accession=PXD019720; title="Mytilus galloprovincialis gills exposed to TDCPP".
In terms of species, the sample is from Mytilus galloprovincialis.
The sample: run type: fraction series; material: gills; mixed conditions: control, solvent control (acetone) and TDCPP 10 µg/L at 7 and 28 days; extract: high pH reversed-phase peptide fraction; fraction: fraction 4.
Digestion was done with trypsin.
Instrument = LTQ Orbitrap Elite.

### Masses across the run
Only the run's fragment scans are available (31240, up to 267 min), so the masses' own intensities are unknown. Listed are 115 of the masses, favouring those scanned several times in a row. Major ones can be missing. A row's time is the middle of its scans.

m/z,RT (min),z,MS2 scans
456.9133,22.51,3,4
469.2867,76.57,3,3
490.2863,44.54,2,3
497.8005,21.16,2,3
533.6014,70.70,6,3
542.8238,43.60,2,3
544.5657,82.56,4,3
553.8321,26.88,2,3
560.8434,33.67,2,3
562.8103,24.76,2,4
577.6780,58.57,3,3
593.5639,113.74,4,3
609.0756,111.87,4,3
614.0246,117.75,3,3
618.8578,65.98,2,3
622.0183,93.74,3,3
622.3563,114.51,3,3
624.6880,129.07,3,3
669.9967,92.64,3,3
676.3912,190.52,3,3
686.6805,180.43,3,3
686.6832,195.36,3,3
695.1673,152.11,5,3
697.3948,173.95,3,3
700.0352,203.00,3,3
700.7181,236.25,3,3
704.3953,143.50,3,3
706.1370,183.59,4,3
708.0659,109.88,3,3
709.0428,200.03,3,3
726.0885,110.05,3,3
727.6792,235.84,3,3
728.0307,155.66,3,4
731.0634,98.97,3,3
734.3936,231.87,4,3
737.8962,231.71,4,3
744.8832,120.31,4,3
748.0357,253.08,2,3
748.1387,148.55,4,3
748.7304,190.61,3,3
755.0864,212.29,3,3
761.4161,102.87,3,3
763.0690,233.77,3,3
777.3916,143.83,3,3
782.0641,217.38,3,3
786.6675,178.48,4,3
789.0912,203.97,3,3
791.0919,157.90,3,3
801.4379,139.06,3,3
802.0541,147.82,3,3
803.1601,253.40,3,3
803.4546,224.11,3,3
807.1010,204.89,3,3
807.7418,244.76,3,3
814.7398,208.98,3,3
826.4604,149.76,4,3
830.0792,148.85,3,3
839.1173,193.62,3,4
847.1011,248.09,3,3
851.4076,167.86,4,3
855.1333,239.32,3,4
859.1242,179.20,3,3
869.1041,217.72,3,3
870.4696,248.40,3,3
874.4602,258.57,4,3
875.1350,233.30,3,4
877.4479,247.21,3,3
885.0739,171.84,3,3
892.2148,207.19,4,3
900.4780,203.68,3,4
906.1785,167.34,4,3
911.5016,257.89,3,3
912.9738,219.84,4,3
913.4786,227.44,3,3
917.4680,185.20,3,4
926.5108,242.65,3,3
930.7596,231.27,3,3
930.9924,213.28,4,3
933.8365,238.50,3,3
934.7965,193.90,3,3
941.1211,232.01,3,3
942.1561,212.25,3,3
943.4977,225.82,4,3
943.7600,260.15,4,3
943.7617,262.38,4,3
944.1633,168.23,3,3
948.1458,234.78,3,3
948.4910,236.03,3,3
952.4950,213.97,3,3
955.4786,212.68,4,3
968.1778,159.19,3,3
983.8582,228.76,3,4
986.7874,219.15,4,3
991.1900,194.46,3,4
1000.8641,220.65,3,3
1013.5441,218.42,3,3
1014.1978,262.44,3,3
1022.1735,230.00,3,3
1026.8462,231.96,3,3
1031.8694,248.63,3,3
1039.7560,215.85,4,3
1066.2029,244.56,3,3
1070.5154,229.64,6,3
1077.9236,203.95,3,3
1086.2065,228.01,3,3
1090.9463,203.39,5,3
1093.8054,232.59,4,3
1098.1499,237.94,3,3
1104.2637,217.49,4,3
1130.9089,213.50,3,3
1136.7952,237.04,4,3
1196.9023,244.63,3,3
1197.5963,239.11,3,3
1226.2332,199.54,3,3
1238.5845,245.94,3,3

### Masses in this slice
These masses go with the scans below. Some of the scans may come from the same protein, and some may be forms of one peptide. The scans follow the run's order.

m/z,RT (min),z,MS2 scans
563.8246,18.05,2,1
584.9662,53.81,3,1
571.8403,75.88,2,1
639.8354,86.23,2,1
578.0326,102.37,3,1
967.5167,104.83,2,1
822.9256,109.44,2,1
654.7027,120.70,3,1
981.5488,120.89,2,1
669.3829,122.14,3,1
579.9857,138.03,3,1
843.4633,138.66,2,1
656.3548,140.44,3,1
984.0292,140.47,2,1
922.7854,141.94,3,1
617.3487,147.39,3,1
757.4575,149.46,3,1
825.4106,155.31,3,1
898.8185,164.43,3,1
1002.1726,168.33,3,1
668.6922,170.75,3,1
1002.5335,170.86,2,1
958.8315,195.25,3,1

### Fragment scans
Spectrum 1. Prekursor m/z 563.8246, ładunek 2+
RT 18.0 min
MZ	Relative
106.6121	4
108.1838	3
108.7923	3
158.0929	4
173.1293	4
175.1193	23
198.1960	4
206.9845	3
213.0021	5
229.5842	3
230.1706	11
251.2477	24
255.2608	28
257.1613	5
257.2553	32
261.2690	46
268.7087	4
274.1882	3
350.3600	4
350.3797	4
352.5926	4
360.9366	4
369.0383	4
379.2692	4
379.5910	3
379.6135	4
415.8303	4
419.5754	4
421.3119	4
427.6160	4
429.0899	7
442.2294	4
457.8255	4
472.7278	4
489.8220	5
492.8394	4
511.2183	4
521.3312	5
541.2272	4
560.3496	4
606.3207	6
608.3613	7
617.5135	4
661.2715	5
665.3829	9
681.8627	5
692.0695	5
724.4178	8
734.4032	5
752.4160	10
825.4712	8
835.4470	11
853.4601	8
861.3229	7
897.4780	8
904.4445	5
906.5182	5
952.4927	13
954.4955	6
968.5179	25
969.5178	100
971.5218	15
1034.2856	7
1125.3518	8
Identified fragments: 175.12 [y1 +R]; 274.19 [y2 +V]; 606.32 [y6]; 521.33 [b2 +K(tmt)Y]; 608.36 [b3 +S]; 665.38 [b4 +G]; 752.42 [b5 +S]; 853.46 [b6 +T]; 158.09 [y1-NH3]; 257.16 [y2-NH3]; 734.40 [b5-H2O]; 835.45 [b6-H2O]; 724.42 [a5]; 825.47 [a6]; 230.17 [whole tag]
Candidate: K(tmt)YSGSTVR
Estimated confidence: 0.40
Next best: (tmt)-KYSGSTVR (confidence 0.35)
Source protein: Collagen, type VI, alpha (MGAL_10B022863, A0A8B6H779), if the peptide is right

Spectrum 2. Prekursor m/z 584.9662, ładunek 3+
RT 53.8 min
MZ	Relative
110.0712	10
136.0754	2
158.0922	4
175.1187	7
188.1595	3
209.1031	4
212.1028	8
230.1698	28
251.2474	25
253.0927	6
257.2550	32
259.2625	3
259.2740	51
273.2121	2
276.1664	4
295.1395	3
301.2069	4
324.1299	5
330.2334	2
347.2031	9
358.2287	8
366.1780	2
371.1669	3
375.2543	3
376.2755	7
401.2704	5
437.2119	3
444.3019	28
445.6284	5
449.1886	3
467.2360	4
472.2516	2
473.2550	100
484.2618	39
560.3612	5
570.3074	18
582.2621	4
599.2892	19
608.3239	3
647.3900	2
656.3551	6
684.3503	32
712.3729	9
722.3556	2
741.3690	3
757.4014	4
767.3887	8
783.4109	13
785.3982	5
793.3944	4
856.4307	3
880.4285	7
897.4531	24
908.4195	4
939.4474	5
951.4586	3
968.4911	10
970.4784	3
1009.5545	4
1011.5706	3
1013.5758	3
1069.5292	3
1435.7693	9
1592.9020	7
Identified fragments: 175.12 [y1 +R]; 276.17 [y2 +T]; 347.20 [y3 +A]; 484.26 [y4 +H]; 599.29 [y5 +D]; 712.37 [y6 +I]; 783.41 [y7 +A]; 897.45 [y8 +N]; 968.49 [y9 +A]; 1069.53 [y10 +T]; 301.21 [b1 +(tmt)-A]; 358.23 [b2 +G]; 473.26 [b3 +D]; 570.31 [b4 +P]; 684.35 [b5 +N]; 785.40 [b6 +T]; 856.43 [b7 +A]; 970.48 [b8 +N]; 158.09 [y1-NH3]; 467.24 [y4-NH3]; 582.26 [y5-NH3]; 880.43 [y8-NH3]; 951.46 [y9-NH3]; 767.39 [b6-H2O]; 273.21 [a1]; 330.23 [a2]; 656.36 [a5]; 757.40 [a6]; 209.10 [HA internal]; 212.10 [PN internal]; 253.09 [DH internal]; 324.13 [DHA internal]; 366.18 [IDH internal]; 437.21 [AIDH internal]; 110.07 [immonium H]; 230.17 [whole tag]
Candidate: (tmt)-AGDPNTANAIDHATR
Estimated confidence: 0.99
Next best: none
Source protein: Collagen, type VI, alpha (MGAL_10B022863, A0A8B6H779)

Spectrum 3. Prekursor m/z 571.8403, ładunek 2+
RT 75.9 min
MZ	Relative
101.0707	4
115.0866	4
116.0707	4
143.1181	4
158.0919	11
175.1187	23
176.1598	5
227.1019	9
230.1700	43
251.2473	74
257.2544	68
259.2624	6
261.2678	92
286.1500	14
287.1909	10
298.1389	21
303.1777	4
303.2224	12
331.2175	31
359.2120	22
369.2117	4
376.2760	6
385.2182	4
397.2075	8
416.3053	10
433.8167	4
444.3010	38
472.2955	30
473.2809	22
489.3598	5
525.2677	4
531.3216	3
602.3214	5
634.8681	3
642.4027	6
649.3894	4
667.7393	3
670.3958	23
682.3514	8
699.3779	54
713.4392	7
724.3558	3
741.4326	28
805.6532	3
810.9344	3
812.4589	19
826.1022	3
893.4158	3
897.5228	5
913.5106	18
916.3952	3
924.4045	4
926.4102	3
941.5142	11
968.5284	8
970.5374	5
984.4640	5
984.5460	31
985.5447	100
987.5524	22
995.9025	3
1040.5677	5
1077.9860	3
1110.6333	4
Identified fragments: 175.12 [y1 +R]; 303.18 [y3 +GA]; 473.28 [y5 +AV]; 602.32 [y6 +E]; 699.38 [y7 +P]; 812.46 [y8 +I]; 331.22 [b1 +(tmt)-T]; 444.30 [b2 +I]; 670.40 [b4 +PE]; 741.43 [b5 +A]; 897.52 [b7 +VG]; 158.09 [y1-NH3]; 286.15 [y3-NH3]; 385.22 [y4-NH3]; 682.35 [y7-NH3]; 303.22 [a1]; 416.31 [a2]; 642.40 [a4]; 713.44 [a5]; 298.14 [PEA internal]; 397.21 [PEAV internal]; 525.27 [PEAVGA internal]; 230.17 [whole tag]
Candidate: (tmt)-TIPEAVGAR
Estimated confidence: 0.99
Next best: none
Source protein: Collagen, type VI, alpha (MGAL_10B022863, A0A8B6H779)

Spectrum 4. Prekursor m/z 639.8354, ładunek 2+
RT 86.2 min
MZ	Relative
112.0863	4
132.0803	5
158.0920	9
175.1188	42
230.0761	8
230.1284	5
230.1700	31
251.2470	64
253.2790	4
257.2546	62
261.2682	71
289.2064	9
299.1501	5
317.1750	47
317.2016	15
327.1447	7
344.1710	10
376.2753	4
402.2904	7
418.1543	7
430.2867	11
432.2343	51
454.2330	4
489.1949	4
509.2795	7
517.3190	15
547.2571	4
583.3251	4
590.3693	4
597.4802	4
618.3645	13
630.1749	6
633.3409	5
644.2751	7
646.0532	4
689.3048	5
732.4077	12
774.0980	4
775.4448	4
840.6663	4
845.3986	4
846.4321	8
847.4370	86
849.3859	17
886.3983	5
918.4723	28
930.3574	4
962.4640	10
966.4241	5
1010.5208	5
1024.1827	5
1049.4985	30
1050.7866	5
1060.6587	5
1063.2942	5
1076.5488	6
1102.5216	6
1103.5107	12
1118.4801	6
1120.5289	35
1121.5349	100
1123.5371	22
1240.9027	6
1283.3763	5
Identified fragments: 175.12 [y1 +R]; 432.23 [y3 +AW]; 547.26 [y4 +D]; 849.39 [y7 +STN]; 962.46 [y8 +L]; 317.20 [b1 +(tmt)-S]; 430.29 [b2 +L]; 517.32 [b3 +S]; 618.36 [b4 +T]; 732.41 [b5 +N]; 847.44 [b6 +D]; 918.47 [b7 +A]; 158.09 [y1-NH3]; 344.17 [y2-NH3]; 644.28 [y5-NH3]; 289.21 [a1]; 402.29 [a2]; 590.37 [a4]; 418.15 [STND internal]; 112.09 [immonium R-NH3]; 230.17 [whole tag]
Candidate: (tmt)-SLSTNDAWR
Estimated confidence: 0.99
Next best: none
Source protein: Collagen, type VI, alpha (MGAL_10B022863, A0A8B6H779)

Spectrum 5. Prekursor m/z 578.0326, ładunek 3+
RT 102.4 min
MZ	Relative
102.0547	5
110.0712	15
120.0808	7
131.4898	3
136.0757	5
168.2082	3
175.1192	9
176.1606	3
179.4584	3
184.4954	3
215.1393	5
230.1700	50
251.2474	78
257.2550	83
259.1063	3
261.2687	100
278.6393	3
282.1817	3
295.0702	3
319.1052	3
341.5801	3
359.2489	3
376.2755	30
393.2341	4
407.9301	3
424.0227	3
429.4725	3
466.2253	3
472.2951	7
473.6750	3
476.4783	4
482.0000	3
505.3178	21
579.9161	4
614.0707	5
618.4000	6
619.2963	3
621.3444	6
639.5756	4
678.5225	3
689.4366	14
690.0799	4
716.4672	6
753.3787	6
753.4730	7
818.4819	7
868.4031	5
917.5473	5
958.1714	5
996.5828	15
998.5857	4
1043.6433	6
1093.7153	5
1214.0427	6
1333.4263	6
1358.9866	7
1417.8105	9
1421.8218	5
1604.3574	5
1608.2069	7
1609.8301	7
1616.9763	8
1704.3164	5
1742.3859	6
Identified fragments: 376.28 [y1 +K(tmt)]; 505.32 [y2 +E]; 618.40 [y3 +I]; 689.44 [y4 +A]; 818.48 [y5 +E]; 917.55 [y6 +V]; 716.47 [b2 +(tmt)-K(tmt)E]; 1043.64 [b5 +VVE]; 359.25 [y1-NH3]; 102.05 [immonium E]; 230.17 [whole tag]
Candidate: (tmt)-K(tmt)EVVEAIEK(tmt)
Estimated confidence: 0.90
Next best: none
Source protein: Collagen, type VI, alpha (MGAL_10B022863, A0A8B6H779)

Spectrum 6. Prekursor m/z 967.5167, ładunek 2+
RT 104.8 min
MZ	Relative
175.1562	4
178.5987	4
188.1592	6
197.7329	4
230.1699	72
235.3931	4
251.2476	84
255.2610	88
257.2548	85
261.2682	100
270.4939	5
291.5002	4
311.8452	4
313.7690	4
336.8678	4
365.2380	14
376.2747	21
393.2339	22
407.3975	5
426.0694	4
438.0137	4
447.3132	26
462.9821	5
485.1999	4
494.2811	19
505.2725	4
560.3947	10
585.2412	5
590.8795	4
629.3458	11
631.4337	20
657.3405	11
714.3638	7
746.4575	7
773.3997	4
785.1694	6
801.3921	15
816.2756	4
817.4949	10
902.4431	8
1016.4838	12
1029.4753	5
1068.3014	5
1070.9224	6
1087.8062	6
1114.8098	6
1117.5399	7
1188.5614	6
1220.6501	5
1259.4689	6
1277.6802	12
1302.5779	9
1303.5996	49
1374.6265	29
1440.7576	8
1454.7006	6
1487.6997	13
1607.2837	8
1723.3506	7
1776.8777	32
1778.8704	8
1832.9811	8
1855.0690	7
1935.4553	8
Identified fragments: 376.27 [y1 +K(tmt)]; 447.31 [y2 +A]; 560.39 [y3 +I]; 631.43 [y4 +A]; 746.46 [y5 +D]; 817.49 [y6 +A]; 1220.65 [y10]; 1277.68 [y11 +G]; 1440.76 [y12 +Y]; 393.23 [b1 +(tmt)-Y]; 494.28 [b2 +T]; 657.34 [b3 +Y]; 714.36 [b4 +G]; 801.39 [b5 +S]; 902.44 [b6 +T]; 1016.48 [b7 +N]; 1117.54 [b8 +T]; 1188.56 [b9 +A]; 1303.60 [b10 +D]; 1374.63 [b11 +A]; 1487.70 [b12 +I]; 365.24 [a1]; 629.35 [a3]; 773.40 [a5]; 230.17 [whole tag]
Candidate: (tmt)-YTYGSTNTADAIAK(tmt)
Estimated confidence: 0.99
Next best: none
Source protein: Collagen, type VI, alpha (MGAL_10B022863, A0A8B6H779)

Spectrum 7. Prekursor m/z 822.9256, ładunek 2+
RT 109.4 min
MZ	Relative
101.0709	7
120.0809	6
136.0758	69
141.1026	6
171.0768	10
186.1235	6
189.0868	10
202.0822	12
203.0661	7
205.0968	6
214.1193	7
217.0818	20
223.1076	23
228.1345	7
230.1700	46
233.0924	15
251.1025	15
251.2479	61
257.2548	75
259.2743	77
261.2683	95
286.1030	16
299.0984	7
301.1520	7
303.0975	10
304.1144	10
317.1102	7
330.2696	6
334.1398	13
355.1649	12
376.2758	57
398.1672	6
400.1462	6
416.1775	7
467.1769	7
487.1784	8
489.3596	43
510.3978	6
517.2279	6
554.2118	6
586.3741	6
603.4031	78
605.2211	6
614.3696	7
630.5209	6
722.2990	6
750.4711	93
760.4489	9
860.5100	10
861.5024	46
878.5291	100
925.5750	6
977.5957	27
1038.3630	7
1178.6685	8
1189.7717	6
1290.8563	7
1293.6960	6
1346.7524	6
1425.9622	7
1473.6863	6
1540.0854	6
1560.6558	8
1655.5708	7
Identified fragments: 376.28 [y1 +K(tmt)]; 489.36 [y2 +L]; 603.40 [y3 +N]; 750.47 [y4 +F]; 878.53 [y5 +Q]; 977.60 [y6 +V]; 1178.67 [y8 +SN]; 1293.70 [y9 +D]; 251.10 [b2 +YS]; 467.18 [b4 +TD]; 554.21 [b5 +S]; 586.37 [y3-NH3]; 861.50 [y5-NH3]; 233.09 [b2-H2O]; 334.14 [b3-H2O]; 223.11 [a2]; 171.08 [ST-H2O internal]; 186.12 [NV-CO internal]; 189.09 [ST internal]; 202.08 [SN internal]; 203.07 [DS internal]; 214.12 [NV internal]; 217.08 [TD internal]; 228.13 [VQ internal]; 286.10 [STD-H2O internal]; 299.10 [DSN-H2O internal]; 301.15 [SNV internal]; 304.11 [STD internal]; 317.11 [DSN internal]; 416.18 [DSNV internal]; 101.07 [immonium Q]; 120.08 [immonium F]; 136.08 [immonium Y]; 230.17 [whole tag]
Candidate: YSTDSNVQFNLK(tmt)
Estimated confidence: 0.99
Next best: none
Source protein: Collagen, type VI, alpha (MGAL_10B022863, A0A8B6H779)

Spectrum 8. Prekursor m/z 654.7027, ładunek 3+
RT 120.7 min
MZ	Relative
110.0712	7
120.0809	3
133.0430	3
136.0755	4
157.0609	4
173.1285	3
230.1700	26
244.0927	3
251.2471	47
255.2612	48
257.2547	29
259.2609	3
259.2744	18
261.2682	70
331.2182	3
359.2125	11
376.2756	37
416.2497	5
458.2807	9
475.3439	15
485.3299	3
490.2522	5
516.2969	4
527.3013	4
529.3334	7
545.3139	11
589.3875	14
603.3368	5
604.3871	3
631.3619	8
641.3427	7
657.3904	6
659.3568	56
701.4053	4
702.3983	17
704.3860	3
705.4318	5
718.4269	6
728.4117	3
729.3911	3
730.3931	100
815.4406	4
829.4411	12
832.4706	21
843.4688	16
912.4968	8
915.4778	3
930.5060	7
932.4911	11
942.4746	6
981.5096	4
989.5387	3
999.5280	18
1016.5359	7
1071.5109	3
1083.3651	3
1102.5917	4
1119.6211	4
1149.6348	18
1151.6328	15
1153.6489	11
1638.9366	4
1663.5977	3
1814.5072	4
Identified fragments: 376.28 [y1 +K(tmt)]; 475.34 [y2 +V]; 589.39 [y3 +N]; 718.43 [y4 +E]; 832.47 [y5 +N]; 1119.62 [y8 +SSI]; 359.21 [b1 +(tmt)-E]; 458.28 [b2 +V]; 545.31 [b3 +S]; 659.36 [b4 +N]; 730.39 [b5 +A]; 843.47 [b6 +I]; 930.51 [b7 +S]; 701.41 [y4-NH3]; 815.44 [y5-NH3]; 1102.59 [y8-NH3]; 527.30 [b3-H2O]; 641.34 [b4-H2O]; 912.50 [b7-H2O]; 999.53 [b8-H2O]; 331.22 [a1]; 631.36 [a4]; 702.40 [a5]; 244.09 [NE internal]; 230.17 [whole tag]
Candidate: (tmt)-EVSNAISSINENVK(tmt)
Estimated confidence: 0.99
Next best: none
Source protein: Collagen, type VI, alpha (MGAL_10B022863, A0A8B6H779)

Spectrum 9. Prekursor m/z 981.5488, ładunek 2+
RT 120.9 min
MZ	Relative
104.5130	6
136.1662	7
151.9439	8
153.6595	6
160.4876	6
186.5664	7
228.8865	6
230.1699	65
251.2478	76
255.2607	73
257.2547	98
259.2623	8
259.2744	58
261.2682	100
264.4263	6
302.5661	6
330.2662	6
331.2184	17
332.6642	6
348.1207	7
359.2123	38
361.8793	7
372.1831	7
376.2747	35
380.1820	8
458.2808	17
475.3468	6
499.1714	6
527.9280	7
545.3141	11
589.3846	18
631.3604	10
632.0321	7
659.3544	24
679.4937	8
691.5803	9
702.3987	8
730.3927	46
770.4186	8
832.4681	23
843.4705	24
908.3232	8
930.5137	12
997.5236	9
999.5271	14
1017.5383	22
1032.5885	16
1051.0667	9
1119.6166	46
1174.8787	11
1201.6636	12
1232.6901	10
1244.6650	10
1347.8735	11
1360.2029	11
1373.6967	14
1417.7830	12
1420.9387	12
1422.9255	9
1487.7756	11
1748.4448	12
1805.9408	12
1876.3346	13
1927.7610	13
Same neutral mass as scan 8, at another charge and at about the same time. Recurring here: that scan's b5, b6, b7, y1, y2, y3, y5 and y8.
Identified fragments: 376.27 [y1 +K(tmt)]; 475.35 [y2 +V]; 589.38 [y3 +N]; 832.47 [y5 +NE]; 1032.59 [y7 +SI]; 1119.62 [y8 +S]; 1232.69 [y9 +I]; 1417.78 [y11 +NA]; 359.21 [b1 +(tmt)-E]; 458.28 [b2 +V]; 545.31 [b3 +S]; 659.35 [b4 +N]; 730.39 [b5 +A]; 843.47 [b6 +I]; 930.51 [b7 +S]; 1017.54 [b8 +S]; 1244.67 [b10 +IN]; 1373.70 [b11 +E]; 999.53 [b8-H2O]; 331.22 [a1]; 631.36 [a4]; 702.40 [a5]; 230.17 [whole tag]
Candidate: (tmt)-EVSNAISSINENVK(tmt)
Estimated confidence: 0.99
Next best: none
Source protein: Collagen, type VI, alpha (MGAL_10B022863, A0A8B6H779)

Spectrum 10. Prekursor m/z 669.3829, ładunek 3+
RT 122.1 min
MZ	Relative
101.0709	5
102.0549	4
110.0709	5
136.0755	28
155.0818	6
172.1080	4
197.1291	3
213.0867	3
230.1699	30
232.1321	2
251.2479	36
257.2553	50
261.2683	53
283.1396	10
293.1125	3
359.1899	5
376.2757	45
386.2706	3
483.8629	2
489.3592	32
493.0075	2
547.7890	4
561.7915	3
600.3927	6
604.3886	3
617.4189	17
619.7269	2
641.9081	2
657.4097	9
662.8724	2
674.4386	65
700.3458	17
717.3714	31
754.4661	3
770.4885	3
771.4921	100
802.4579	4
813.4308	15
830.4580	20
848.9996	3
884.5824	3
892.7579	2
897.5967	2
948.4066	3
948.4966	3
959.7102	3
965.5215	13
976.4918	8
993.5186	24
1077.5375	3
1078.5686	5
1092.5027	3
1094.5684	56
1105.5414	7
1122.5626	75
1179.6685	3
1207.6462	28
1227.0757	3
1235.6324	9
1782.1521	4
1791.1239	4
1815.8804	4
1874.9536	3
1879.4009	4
Identified fragments: 376.28 [y1 +K(tmt)]; 489.36 [y2 +L]; 617.42 [y3 +Q]; 674.44 [y4 +G]; 771.49 [y5 +P]; 884.58 [y6 +L]; 386.27 [b1 +(tmt)-R]; 717.37 [b4 +ESD]; 359.19 [b4^2]; 830.46 [b5 +L]; 993.52 [b6 +Y]; 1122.56 [b7 +E]; 600.39 [y3-NH3]; 657.41 [y4-NH3]; 754.47 [y5-NH3]; 700.35 [b4-NH3]; 813.43 [b5-NH3]; 976.49 [b6-NH3]; 1105.54 [b7-NH3]; 802.46 [a5]; 965.52 [a6]; 1094.57 [a7]; 155.08 [PG internal]; 283.14 [PGQ internal]; 293.11 [YE internal]; 101.07 [immonium Q]; 102.05 [immonium E]; 136.08 [immonium Y]; 230.17 [whole tag]
Candidate: (tmt)-RESDLYELPGQLK(tmt)
Estimated confidence: 0.99
Next best: none
Source protein: Collagen, type VI, alpha (MGAL_10B022863, A0A8B6H779)

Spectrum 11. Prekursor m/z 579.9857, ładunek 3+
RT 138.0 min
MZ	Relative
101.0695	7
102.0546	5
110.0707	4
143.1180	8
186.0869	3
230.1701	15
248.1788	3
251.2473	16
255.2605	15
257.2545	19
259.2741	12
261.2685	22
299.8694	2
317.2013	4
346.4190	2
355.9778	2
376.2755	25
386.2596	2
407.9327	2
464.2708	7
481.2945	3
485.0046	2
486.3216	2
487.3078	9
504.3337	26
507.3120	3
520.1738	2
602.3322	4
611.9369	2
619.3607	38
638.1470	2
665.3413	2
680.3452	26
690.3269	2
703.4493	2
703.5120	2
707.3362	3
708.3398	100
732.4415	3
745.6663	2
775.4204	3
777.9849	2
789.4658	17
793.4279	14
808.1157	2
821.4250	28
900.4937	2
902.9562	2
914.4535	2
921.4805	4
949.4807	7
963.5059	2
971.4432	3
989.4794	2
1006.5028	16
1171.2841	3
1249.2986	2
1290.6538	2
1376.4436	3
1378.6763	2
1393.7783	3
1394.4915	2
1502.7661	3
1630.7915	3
Identified fragments: 376.28 [y1 +K(tmt)]; 504.33 [y2 +Q]; 619.36 [y3 +D]; 732.44 [y4 +L]; 789.47 [y5 +G]; 317.20 [b1 +(tmt)-S]; 464.27 [b2 +F]; 708.34 [b4 +DE]; 821.43 [b5 +L]; 949.48 [b6 +Q]; 1006.50 [b7 +G]; 486.32 [y2-H2O]; 487.31 [y2-NH3]; 602.33 [y3-NH3]; 900.49 [y6-NH3]; 690.33 [b4-H2O]; 989.48 [b7-NH3]; 680.35 [a4]; 793.43 [a5]; 921.48 [a6]; 186.09 [QG internal]; 101.07 [immonium Q]; 102.05 [immonium E]; 230.17 [whole tag]
Candidate: (tmt)-SFDELQGLDQK(tmt)
Estimated confidence: 0.99
Next best: none
Source protein: Collagen, type VI, alpha (MGAL_10B022863, A0A8B6H779)

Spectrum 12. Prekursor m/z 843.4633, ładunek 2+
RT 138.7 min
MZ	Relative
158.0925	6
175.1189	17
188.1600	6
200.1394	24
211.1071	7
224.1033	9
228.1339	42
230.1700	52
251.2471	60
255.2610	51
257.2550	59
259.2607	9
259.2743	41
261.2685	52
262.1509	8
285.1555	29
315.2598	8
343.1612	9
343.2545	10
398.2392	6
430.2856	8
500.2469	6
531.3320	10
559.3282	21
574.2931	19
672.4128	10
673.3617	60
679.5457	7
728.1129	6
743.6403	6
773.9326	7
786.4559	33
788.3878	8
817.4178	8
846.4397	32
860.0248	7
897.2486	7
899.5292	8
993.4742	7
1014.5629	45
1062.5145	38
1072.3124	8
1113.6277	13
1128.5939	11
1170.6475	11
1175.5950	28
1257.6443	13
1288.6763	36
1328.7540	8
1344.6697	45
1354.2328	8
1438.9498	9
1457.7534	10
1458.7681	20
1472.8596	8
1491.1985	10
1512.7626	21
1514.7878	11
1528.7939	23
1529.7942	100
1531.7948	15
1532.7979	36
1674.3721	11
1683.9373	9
Identified fragments: 175.12 [y1 +R]; 262.15 [y2 +S]; 846.44 [y8]; 1062.51 [y10 +TD]; 1175.60 [y11 +I]; 1288.68 [y12 +I]; 228.13 [b2 +NI]; 285.16 [b3 +G]; 398.24 [b4 +I]; 158.09 [y1-NH3]; 211.11 [b2-NH3]; 200.14 [a2]
Candidate: NIGIIITDGVSNINSR
Estimated confidence: 0.99
Next best: none
Source protein: Collagen, type VI, alpha (MGAL_10B022863, A0A8B6H779)

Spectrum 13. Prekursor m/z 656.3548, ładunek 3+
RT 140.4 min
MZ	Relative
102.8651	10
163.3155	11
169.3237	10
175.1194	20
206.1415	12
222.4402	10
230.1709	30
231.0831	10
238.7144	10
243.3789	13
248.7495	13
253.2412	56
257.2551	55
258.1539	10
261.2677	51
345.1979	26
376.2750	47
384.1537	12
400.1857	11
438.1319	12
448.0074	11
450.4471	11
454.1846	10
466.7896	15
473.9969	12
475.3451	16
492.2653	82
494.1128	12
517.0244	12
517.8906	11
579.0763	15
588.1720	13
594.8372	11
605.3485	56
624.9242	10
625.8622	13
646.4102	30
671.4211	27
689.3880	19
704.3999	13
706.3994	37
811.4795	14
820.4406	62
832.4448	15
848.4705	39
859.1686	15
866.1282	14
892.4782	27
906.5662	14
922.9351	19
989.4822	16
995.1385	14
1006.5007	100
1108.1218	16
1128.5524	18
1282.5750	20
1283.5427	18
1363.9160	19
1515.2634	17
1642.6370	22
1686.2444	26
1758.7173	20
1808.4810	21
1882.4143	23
Identified fragments: 376.28 [y1 +K(tmt)]; 475.35 [y2 +V]; 646.41 [y4 +GN]; 848.47 [y6 +DS]; 345.20 [b1 +(tmt)-D]; 492.27 [b2 +F]; 605.35 [b3 +L]; 706.40 [b4 +T]; 820.44 [b5 +N]; 1006.50 [b7 +AD]; 989.48 [b7-NH3]; 230.17 [whole tag]
Candidate: (tmt)-DFLTNADIDSGNVK(tmt)
Estimated confidence: 0.99
Next best: none
Source protein: Collagen, type VI, alpha (MGAL_10B022863, A0A8B6H779)

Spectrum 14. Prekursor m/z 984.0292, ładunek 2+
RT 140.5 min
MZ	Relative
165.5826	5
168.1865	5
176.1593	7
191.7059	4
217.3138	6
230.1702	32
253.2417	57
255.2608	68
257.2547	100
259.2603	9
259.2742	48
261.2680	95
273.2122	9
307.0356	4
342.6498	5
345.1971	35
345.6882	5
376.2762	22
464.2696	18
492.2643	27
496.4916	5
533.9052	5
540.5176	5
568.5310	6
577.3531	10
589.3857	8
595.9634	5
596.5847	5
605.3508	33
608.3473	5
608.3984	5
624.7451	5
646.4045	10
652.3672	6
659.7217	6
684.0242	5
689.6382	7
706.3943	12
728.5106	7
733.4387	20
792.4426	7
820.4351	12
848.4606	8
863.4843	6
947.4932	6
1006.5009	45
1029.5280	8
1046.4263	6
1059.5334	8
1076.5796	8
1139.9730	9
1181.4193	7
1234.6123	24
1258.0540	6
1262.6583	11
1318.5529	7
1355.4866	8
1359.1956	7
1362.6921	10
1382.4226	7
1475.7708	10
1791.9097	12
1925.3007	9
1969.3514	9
Same neutral mass as scan 13, in a different charge state and at about the same time. Shared peaks include that scan's b2, b3, b4, b5, b7, y1, y4 and y6.
Identified fragments: 376.28 [y1 +K(tmt)]; 589.39 [y3 +NV]; 646.40 [y4 +G]; 733.44 [y5 +S]; 848.46 [y6 +D]; 1076.58 [y8 +DI]; 1362.69 [y11 +TNA]; 1475.77 [y12 +L]; 345.20 [b1 +(tmt)-D]; 492.26 [b2 +F]; 605.35 [b3 +L]; 706.39 [b4 +T]; 820.44 [b5 +N]; 1006.50 [b7 +AD]; 1234.61 [b9 +ID]; 1059.53 [y8-NH3]; 464.27 [a2]; 577.35 [a3]; 792.44 [a5]; 230.17 [whole tag]
Candidate: (tmt)-DFLTNADIDSGNVK(tmt)
Estimated confidence: 0.99
Next best: none
Source protein: Collagen, type VI, alpha (MGAL_10B022863, A0A8B6H779)

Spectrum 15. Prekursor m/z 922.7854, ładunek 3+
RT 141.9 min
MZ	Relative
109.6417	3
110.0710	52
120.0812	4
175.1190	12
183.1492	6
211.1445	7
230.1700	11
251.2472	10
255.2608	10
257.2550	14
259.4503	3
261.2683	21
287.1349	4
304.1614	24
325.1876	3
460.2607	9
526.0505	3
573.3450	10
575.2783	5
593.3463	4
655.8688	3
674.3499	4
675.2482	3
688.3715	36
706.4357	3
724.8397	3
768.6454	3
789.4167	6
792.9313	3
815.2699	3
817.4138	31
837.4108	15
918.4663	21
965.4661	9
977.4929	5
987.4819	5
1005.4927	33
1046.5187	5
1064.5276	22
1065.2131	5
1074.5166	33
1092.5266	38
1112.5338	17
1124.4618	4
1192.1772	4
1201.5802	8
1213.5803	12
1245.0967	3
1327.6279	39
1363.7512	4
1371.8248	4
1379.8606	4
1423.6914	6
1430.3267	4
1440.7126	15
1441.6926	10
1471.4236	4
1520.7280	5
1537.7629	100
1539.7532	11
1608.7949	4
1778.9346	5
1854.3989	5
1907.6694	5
Identified fragments: 175.12 [y1 +R]; 304.16 [y2 +E]; 575.28 [y5 +VGD]; 674.35 [y6 +V]; 837.41 [y7 +Y]; 965.47 [y8 +Q]; 1112.53 [y9 +F]; 1213.58 [y10 +T]; 1327.63 [y11 +N]; 1440.71 [y12 +L]; 1537.76 [y13 +P]; 460.26 [b2 +(tmt)-TE]; 573.35 [b3 +L]; 688.37 [b4 +D]; 817.41 [b5 +E]; 918.47 [b6 +T]; 1005.49 [b7 +S]; 1092.53 [b8 +S]; 287.13 [y2-NH3]; 1423.69 [y12-NH3]; 1520.73 [y13-NH3]; 987.48 [b7-H2O]; 1074.52 [b8-H2O]; 789.42 [a5]; 977.49 [a7]; 1064.53 [a8]; 183.15 [PL-CO internal]; 211.14 [PL internal]; 325.19 [PLN internal]; 110.07 [immonium H]; 120.08 [immonium F]; 230.17 [whole tag]
Candidate: (tmt)-TELDETSSHPLNTFQYVVGDER
Estimated confidence: 0.99
Next best: none
Source protein: Collagen, type VI, alpha (MGAL_10B022863, A0A8B6H779)

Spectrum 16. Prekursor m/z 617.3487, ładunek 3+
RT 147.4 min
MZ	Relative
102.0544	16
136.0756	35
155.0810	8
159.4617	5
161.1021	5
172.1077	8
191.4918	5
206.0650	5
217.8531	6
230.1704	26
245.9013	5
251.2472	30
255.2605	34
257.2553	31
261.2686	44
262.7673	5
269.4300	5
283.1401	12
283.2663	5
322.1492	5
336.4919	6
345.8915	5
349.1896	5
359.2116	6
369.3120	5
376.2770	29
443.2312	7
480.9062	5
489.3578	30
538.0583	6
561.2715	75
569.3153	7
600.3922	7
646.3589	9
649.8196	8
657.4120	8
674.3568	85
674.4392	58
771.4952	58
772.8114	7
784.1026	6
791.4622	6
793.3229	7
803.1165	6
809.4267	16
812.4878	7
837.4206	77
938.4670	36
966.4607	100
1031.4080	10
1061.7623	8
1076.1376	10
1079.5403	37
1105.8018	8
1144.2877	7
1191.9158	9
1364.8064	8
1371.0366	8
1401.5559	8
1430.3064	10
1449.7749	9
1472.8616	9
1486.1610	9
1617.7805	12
Against scan 10, this peptide measures about 156.10 Da lighter. Shared peaks include that scan's y1, y2, y4 and y5. Moved by the same mass: that scan's b4 to 561.27 (b3 here), b5 to 674.36 (b4 here), b6 to 837.42 (b5 here), b7 to 966.46 (b6 here).
Identified fragments: 376.28 [y1 +K(tmt)]; 489.36 [y2 +L]; 674.44 [y4 +GQ]; 771.50 [y5 +P]; 359.21 [b1 +(tmt)-E]; 561.27 [b3 +SD]; 674.36 [b4 +L]; 837.42 [b5 +Y]; 966.46 [b6 +E]; 1079.54 [b7 +L]; 600.39 [y3-NH3]; 657.41 [y4-NH3]; 646.36 [a4]; 809.43 [a5]; 938.47 [a6]; 155.08 [PG internal]; 283.14 [PGQ internal]; 102.05 [immonium E]; 136.08 [immonium Y]; 230.17 [whole tag]
Candidate: (tmt)-ESDLYELPGQLK(tmt)
Estimated confidence: 0.99
Next best: none
Source protein: Collagen, type VI, alpha (MGAL_10B022863, A0A8B6H779)

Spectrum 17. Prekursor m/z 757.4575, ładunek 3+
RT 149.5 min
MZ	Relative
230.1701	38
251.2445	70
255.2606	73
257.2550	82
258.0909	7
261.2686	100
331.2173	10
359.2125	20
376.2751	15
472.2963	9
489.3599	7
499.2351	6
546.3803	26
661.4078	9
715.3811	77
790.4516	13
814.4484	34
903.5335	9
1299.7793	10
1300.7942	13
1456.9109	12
Identified fragments: 376.28 [y1 +K(tmt)]; 546.38 [y3 +AV]; 661.41 [y4 +D]; 790.45 [y5 +E]; 903.53 [y6 +I]; 1456.91 [y9 +PVK(tmt)]; 359.21 [b1 +(tmt)-E]; 472.30 [b2 +L]; 715.38 [b4 +QD]; 814.45 [b5 +V]; 331.22 [a1]; 230.17 [whole tag]
Candidate: (tmt)-ELQDVPVK(tmt)IEDAVK(tmt)
Estimated confidence: 0.99
Next best: none
Source protein: Collagen, type VI, alpha (MGAL_10B022863, A0A8B6H779)

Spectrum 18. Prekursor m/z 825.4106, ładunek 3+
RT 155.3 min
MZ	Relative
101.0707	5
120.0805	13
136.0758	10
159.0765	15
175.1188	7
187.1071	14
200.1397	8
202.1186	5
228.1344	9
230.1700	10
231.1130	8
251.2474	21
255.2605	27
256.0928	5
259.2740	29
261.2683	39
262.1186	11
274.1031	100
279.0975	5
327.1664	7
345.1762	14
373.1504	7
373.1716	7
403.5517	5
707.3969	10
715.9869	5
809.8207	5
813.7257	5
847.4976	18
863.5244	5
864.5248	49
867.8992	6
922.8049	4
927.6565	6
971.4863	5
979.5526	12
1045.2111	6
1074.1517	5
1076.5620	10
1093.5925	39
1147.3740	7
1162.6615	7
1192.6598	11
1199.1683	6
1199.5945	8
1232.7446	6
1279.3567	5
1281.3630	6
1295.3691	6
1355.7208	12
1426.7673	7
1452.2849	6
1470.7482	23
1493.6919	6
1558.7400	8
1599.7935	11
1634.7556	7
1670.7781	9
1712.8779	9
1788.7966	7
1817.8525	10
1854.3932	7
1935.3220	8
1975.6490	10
Identified fragments: 175.12 [y1 +R]; 864.52 [y6]; 979.55 [y7 +D]; 1093.59 [y8 +N]; 1192.66 [y9 +V]; 1355.72 [y10 +Y]; 1470.75 [y11 +D]; 1599.79 [y12 +E]; 1712.88 [y13 +L]; 159.08 [b2 +TG]; 274.10 [b3 +D]; 373.17 [b4 +V]; 847.50 [y6-NH3]; 1076.56 [y8-NH3]; 256.09 [b3-H2O]; 345.18 [a4]; 200.14 [VQ-CO internal]; 228.13 [VQ internal]; 262.12 [FN internal]; 279.10 [DY internal]; 101.07 [immonium Q]; 120.08 [immonium F]; 136.08 [immonium Y]; 230.17 [whole tag]
Candidate: TGDVQFNLEDYVNDGAGFK(tmt)R
Estimated confidence: 0.99
Next best: none
Source protein: Collagen, type VI, alpha (MGAL_10B022863, A0A8B6H779)

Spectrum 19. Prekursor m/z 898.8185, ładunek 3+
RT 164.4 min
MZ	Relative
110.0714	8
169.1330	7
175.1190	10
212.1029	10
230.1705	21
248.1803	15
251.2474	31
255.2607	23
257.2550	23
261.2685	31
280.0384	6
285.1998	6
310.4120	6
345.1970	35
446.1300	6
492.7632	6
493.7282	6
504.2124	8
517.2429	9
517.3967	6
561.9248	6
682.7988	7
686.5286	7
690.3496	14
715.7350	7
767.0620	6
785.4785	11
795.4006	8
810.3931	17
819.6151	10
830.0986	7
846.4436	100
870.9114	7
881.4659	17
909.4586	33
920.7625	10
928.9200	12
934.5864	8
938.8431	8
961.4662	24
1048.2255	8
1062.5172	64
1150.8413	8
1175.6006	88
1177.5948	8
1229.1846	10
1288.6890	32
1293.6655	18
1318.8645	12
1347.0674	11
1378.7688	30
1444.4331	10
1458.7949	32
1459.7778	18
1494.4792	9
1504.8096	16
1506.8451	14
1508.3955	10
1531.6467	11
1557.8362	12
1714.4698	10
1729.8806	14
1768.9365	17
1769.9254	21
Identified fragments: 175.12 [y1 +R]; 690.35 [y6]; 846.44 [y8 +GV]; 961.47 [y9 +D]; 1062.52 [y10 +T]; 1175.60 [y11 +I]; 1288.69 [y12 +I]; 1458.79 [y14 +GI]; 1557.84 [y15 +V]; 1768.94 [y17 +PN]; 345.20 [b1 +(tmt)-N(deam)]; 517.24 [b3 +GD]; 1293.67 [b11]; 810.39 [b6-NH3]; 909.46 [b7-NH3]; 212.10 [PN internal]; 230.17 [whole tag]; 1769.93 [y17 13C]
Candidate: (tmt)-N(deam)GDRPGVPNVGIIITDGVSNINSR
Estimated confidence: 0.99
Next best: none
Source protein: Collagen, type VI, alpha (MGAL_10B022863, A0A8B6H779)

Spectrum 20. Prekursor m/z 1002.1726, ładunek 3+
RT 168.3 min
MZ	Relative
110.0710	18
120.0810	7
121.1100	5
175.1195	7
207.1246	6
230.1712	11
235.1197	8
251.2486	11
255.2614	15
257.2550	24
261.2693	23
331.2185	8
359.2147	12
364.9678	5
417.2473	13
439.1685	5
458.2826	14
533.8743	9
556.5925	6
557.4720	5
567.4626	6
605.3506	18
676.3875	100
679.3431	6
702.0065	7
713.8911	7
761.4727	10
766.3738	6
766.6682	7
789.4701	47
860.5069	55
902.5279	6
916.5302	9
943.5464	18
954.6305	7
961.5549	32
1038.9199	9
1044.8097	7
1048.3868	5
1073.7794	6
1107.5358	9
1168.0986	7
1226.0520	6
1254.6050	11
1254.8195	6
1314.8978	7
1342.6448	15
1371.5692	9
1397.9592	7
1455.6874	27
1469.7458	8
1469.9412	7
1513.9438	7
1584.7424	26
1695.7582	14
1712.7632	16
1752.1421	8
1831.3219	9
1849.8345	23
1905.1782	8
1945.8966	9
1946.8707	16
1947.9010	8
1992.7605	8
Identified fragments: 175.12 [y1 +R]; 417.25 [y3 +EL]; 679.34 [y5 +FD]; 766.37 [y6 +S]; 1107.54 [y9 +NVQ]; 1254.61 [y10 +F]; 1455.69 [y12 +NS]; 1584.74 [y13 +E]; 1849.83 [y15 +HQ]; 359.21 [b1 +(tmt)-E]; 458.28 [b2 +V]; 605.35 [b3 +F]; 676.39 [b4 +A]; 789.47 [b5 +I]; 860.51 [b6 +A]; 961.55 [b7 +T]; 1695.76 [y14-NH3]; 943.55 [b7-H2O]; 331.22 [a1]; 761.47 [a5]; 207.12 [PH-CO internal]; 235.12 [PH internal]; 110.07 [immonium H]; 120.08 [immonium F]; 230.17 [whole tag]
Candidate: (tmt)-EVFAIATPPHQENSFNVQSFDELR
Estimated confidence: 0.99
Next best: none
Source protein: Collagen, type VI, alpha (MGAL_10B022863, A0A8B6H779)

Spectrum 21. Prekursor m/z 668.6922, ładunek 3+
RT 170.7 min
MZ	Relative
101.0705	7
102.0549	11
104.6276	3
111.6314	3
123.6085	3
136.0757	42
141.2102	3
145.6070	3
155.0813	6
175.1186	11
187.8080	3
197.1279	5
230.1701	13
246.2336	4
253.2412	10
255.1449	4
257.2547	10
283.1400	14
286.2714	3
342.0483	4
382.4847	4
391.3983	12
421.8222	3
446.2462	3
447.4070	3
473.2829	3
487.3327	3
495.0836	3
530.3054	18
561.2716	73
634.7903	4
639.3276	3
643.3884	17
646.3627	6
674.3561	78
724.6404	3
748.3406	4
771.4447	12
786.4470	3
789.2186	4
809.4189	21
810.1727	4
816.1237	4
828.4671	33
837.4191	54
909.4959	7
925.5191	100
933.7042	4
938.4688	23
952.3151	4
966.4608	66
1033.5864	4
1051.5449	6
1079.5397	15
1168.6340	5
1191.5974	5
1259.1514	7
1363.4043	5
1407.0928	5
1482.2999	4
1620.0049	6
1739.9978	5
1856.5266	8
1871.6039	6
Identified fragments: 175.12 [y1 +R]; 473.28 [y4 +NAL]; 530.31 [y5 +G]; 643.39 [y6 +L]; 771.44 [y7 +Q]; 828.47 [y8 +G]; 925.52 [y9 +P]; 446.25 [b2 +(tmt)-ES]; 561.27 [b3 +D]; 674.36 [b4 +L]; 837.42 [b5 +Y]; 966.46 [b6 +E]; 1079.54 [b7 +L]; 646.36 [a4]; 809.42 [a5]; 938.47 [a6]; 1051.54 [a7]; 155.08 [PG internal]; 283.14 [PGQ internal]; 101.07 [immonium Q]; 102.05 [immonium E]; 136.08 [immonium Y]; 230.17 [whole tag]
Candidate: (tmt)-ESDLYELPGQLGNALR
Estimated confidence: 0.99
Next best: none
Source protein: Collagen, type VI, alpha (MGAL_10B022863, A0A8B6H779)

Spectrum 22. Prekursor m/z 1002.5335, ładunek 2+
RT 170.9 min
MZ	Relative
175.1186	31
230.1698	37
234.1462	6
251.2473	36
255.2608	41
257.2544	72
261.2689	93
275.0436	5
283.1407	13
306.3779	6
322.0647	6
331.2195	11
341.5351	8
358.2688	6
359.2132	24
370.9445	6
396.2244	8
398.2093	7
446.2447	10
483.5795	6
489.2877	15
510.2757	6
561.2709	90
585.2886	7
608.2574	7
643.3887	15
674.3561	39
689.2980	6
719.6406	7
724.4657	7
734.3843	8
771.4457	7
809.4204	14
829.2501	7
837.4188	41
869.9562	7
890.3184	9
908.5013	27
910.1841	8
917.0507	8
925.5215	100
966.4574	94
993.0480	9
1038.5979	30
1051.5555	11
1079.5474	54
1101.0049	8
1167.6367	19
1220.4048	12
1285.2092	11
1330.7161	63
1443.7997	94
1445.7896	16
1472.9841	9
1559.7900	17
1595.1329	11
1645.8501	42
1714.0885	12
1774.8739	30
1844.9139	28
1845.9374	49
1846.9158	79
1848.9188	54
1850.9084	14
Same neutral mass as scan 21, in a different charge state and at about the same time. Shared peaks include that scan's b4, b5, b6, b7, y1, y6, y7 and y9.
Identified fragments: 175.12 [y1 +R]; 643.39 [y6]; 771.45 [y7 +Q]; 925.52 [y9 +PG]; 1038.60 [y10 +L]; 1167.64 [y11 +E]; 1330.72 [y12 +Y]; 1443.80 [y13 +L]; 359.21 [b1 +(tmt)-E]; 446.24 [b2 +S]; 561.27 [b3 +D]; 674.36 [b4 +L]; 837.42 [b5 +Y]; 966.46 [b6 +E]; 1079.55 [b7 +L]; 908.50 [y9-NH3]; 331.22 [a1]; 809.42 [a5]; 1051.56 [a7]; 283.14 [PGQ internal]; 396.22 [LPGQ internal]; 230.17 [whole tag]
Candidate: (tmt)-ESDLYELPGQLGNALR
Estimated confidence: 0.99
Next best: none
Source protein: Collagen, type VI, alpha (MGAL_10B022863, A0A8B6H779)

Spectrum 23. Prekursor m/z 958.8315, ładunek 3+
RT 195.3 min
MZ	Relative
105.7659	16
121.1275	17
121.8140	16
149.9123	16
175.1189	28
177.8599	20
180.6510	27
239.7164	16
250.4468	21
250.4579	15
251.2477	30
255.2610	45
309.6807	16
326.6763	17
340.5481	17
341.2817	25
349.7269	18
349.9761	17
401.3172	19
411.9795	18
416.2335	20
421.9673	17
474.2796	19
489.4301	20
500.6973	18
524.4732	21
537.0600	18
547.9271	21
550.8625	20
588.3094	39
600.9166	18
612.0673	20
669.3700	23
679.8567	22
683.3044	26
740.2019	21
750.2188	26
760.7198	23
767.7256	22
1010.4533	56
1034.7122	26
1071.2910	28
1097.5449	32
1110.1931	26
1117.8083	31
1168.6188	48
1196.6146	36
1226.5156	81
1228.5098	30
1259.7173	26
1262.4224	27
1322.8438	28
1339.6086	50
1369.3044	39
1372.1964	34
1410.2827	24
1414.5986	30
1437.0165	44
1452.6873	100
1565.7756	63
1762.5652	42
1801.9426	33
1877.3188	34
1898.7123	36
Identified fragments: 175.12 [y1 +R]; 588.31 [y5]; 1010.45 [y9]; 1226.52 [y11 +TD]; 1339.61 [y12 +I]; 1452.69 [y13 +L]; 1565.78 [y14 +I]; 416.23 [b2 +(tmt)-AD]; 1097.54 [b8]; 1196.61 [b9 +V]; 1168.62 [a9]
Candidate: (tmt)-ADRPDAQNVIILITDGYSDINADR
Estimated confidence: 0.90
Next best: none
Source protein: Collagen, type VI, alpha (MGAL_10B022863, A0A8B6H779)

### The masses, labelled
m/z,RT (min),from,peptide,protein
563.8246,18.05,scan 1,K(tmt)YSGSTVR (only a guess),"Collagen, type VI, alpha (A0A8B6H779), if the peptide is right"
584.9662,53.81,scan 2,(tmt)-AGDPNTANAIDHATR,"Collagen, type VI, alpha (A0A8B6H779)"
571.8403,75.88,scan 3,(tmt)-TIPEAVGAR,"Collagen, type VI, alpha (A0A8B6H779)"
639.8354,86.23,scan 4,(tmt)-SLSTNDAWR,"Collagen, type VI, alpha (A0A8B6H779)"
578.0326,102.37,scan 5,(tmt)-K(tmt)EVVEAIEK(tmt),"Collagen, type VI, alpha (A0A8B6H779)"
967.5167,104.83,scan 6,(tmt)-YTYGSTNTADAIAK(tmt),"Collagen, type VI, alpha (A0A8B6H779)"
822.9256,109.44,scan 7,YSTDSNVQFNLK(tmt),"Collagen, type VI, alpha (A0A8B6H779)"
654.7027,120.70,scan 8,(tmt)-EVSNAISSINENVK(tmt),"Collagen, type VI, alpha (A0A8B6H779)"
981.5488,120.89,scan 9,(tmt)-EVSNAISSINENVK(tmt),"Collagen, type VI, alpha (A0A8B6H779)"
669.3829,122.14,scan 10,(tmt)-RESDLYELPGQLK(tmt),"Collagen, type VI, alpha (A0A8B6H779)"
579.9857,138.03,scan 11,(tmt)-SFDELQGLDQK(tmt),"Collagen, type VI, alpha (A0A8B6H779)"
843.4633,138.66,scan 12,NIGIIITDGVSNINSR,"Collagen, type VI, alpha (A0A8B6H779)"
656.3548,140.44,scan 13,(tmt)-DFLTNADIDSGNVK(tmt),"Collagen, type VI, alpha (A0A8B6H779)"
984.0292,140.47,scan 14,(tmt)-DFLTNADIDSGNVK(tmt),"Collagen, type VI, alpha (A0A8B6H779)"
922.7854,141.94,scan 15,(tmt)-TELDETSSHPLNTFQYVVGDER,"Collagen, type VI, alpha (A0A8B6H779)"
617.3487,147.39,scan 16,(tmt)-ESDLYELPGQLK(tmt),"Collagen, type VI, alpha (A0A8B6H779)"
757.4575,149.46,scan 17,(tmt)-ELQDVPVK(tmt)IEDAVK(tmt),"Collagen, type VI, alpha (A0A8B6H779)"
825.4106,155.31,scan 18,TGDVQFNLEDYVNDGAGFK(tmt)R,"Collagen, type VI, alpha (A0A8B6H779)"
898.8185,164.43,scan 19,(tmt)-N(deam)GDRPGVPNVGIIITDGVSNINSR,"Collagen, type VI, alpha (A0A8B6H779)"
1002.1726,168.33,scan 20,(tmt)-EVFAIATPPHQENSFNVQSFDELR,"Collagen, type VI, alpha (A0A8B6H779)"
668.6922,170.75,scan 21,(tmt)-ESDLYELPGQLGNALR,"Collagen, type VI, alpha (A0A8B6H779)"
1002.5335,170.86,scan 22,(tmt)-ESDLYELPGQLGNALR,"Collagen, type VI, alpha (A0A8B6H779)"
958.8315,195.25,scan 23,(tmt)-ADRPDAQNVIILITDGYSDINADR,"Collagen, type VI, alpha (A0A8B6H779)"

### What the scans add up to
- Scans 2, 3, 4, 5, 6, 7, 8, 9, 10, 11, 12, 13, 14, 15, 16, 17, 18, 19, 20, 21, 22 and 23: 19 peptides of Collagen, type VI, alpha (MGAL_10B022863, A0A8B6H779). These scans cover residues 127-150, 298-306, 1705-1718, 1948-1961, 1970-1993, 1995-2003, 2100-2113, 2343-2357, 2736-2747, 2806-2814, 4141-4176, 4352-4375, 4512-4527, 4573-4583, 4744-4763, 4863-4875 and 5085-5100 of its 6443 residues. Scan 1 may belong here too.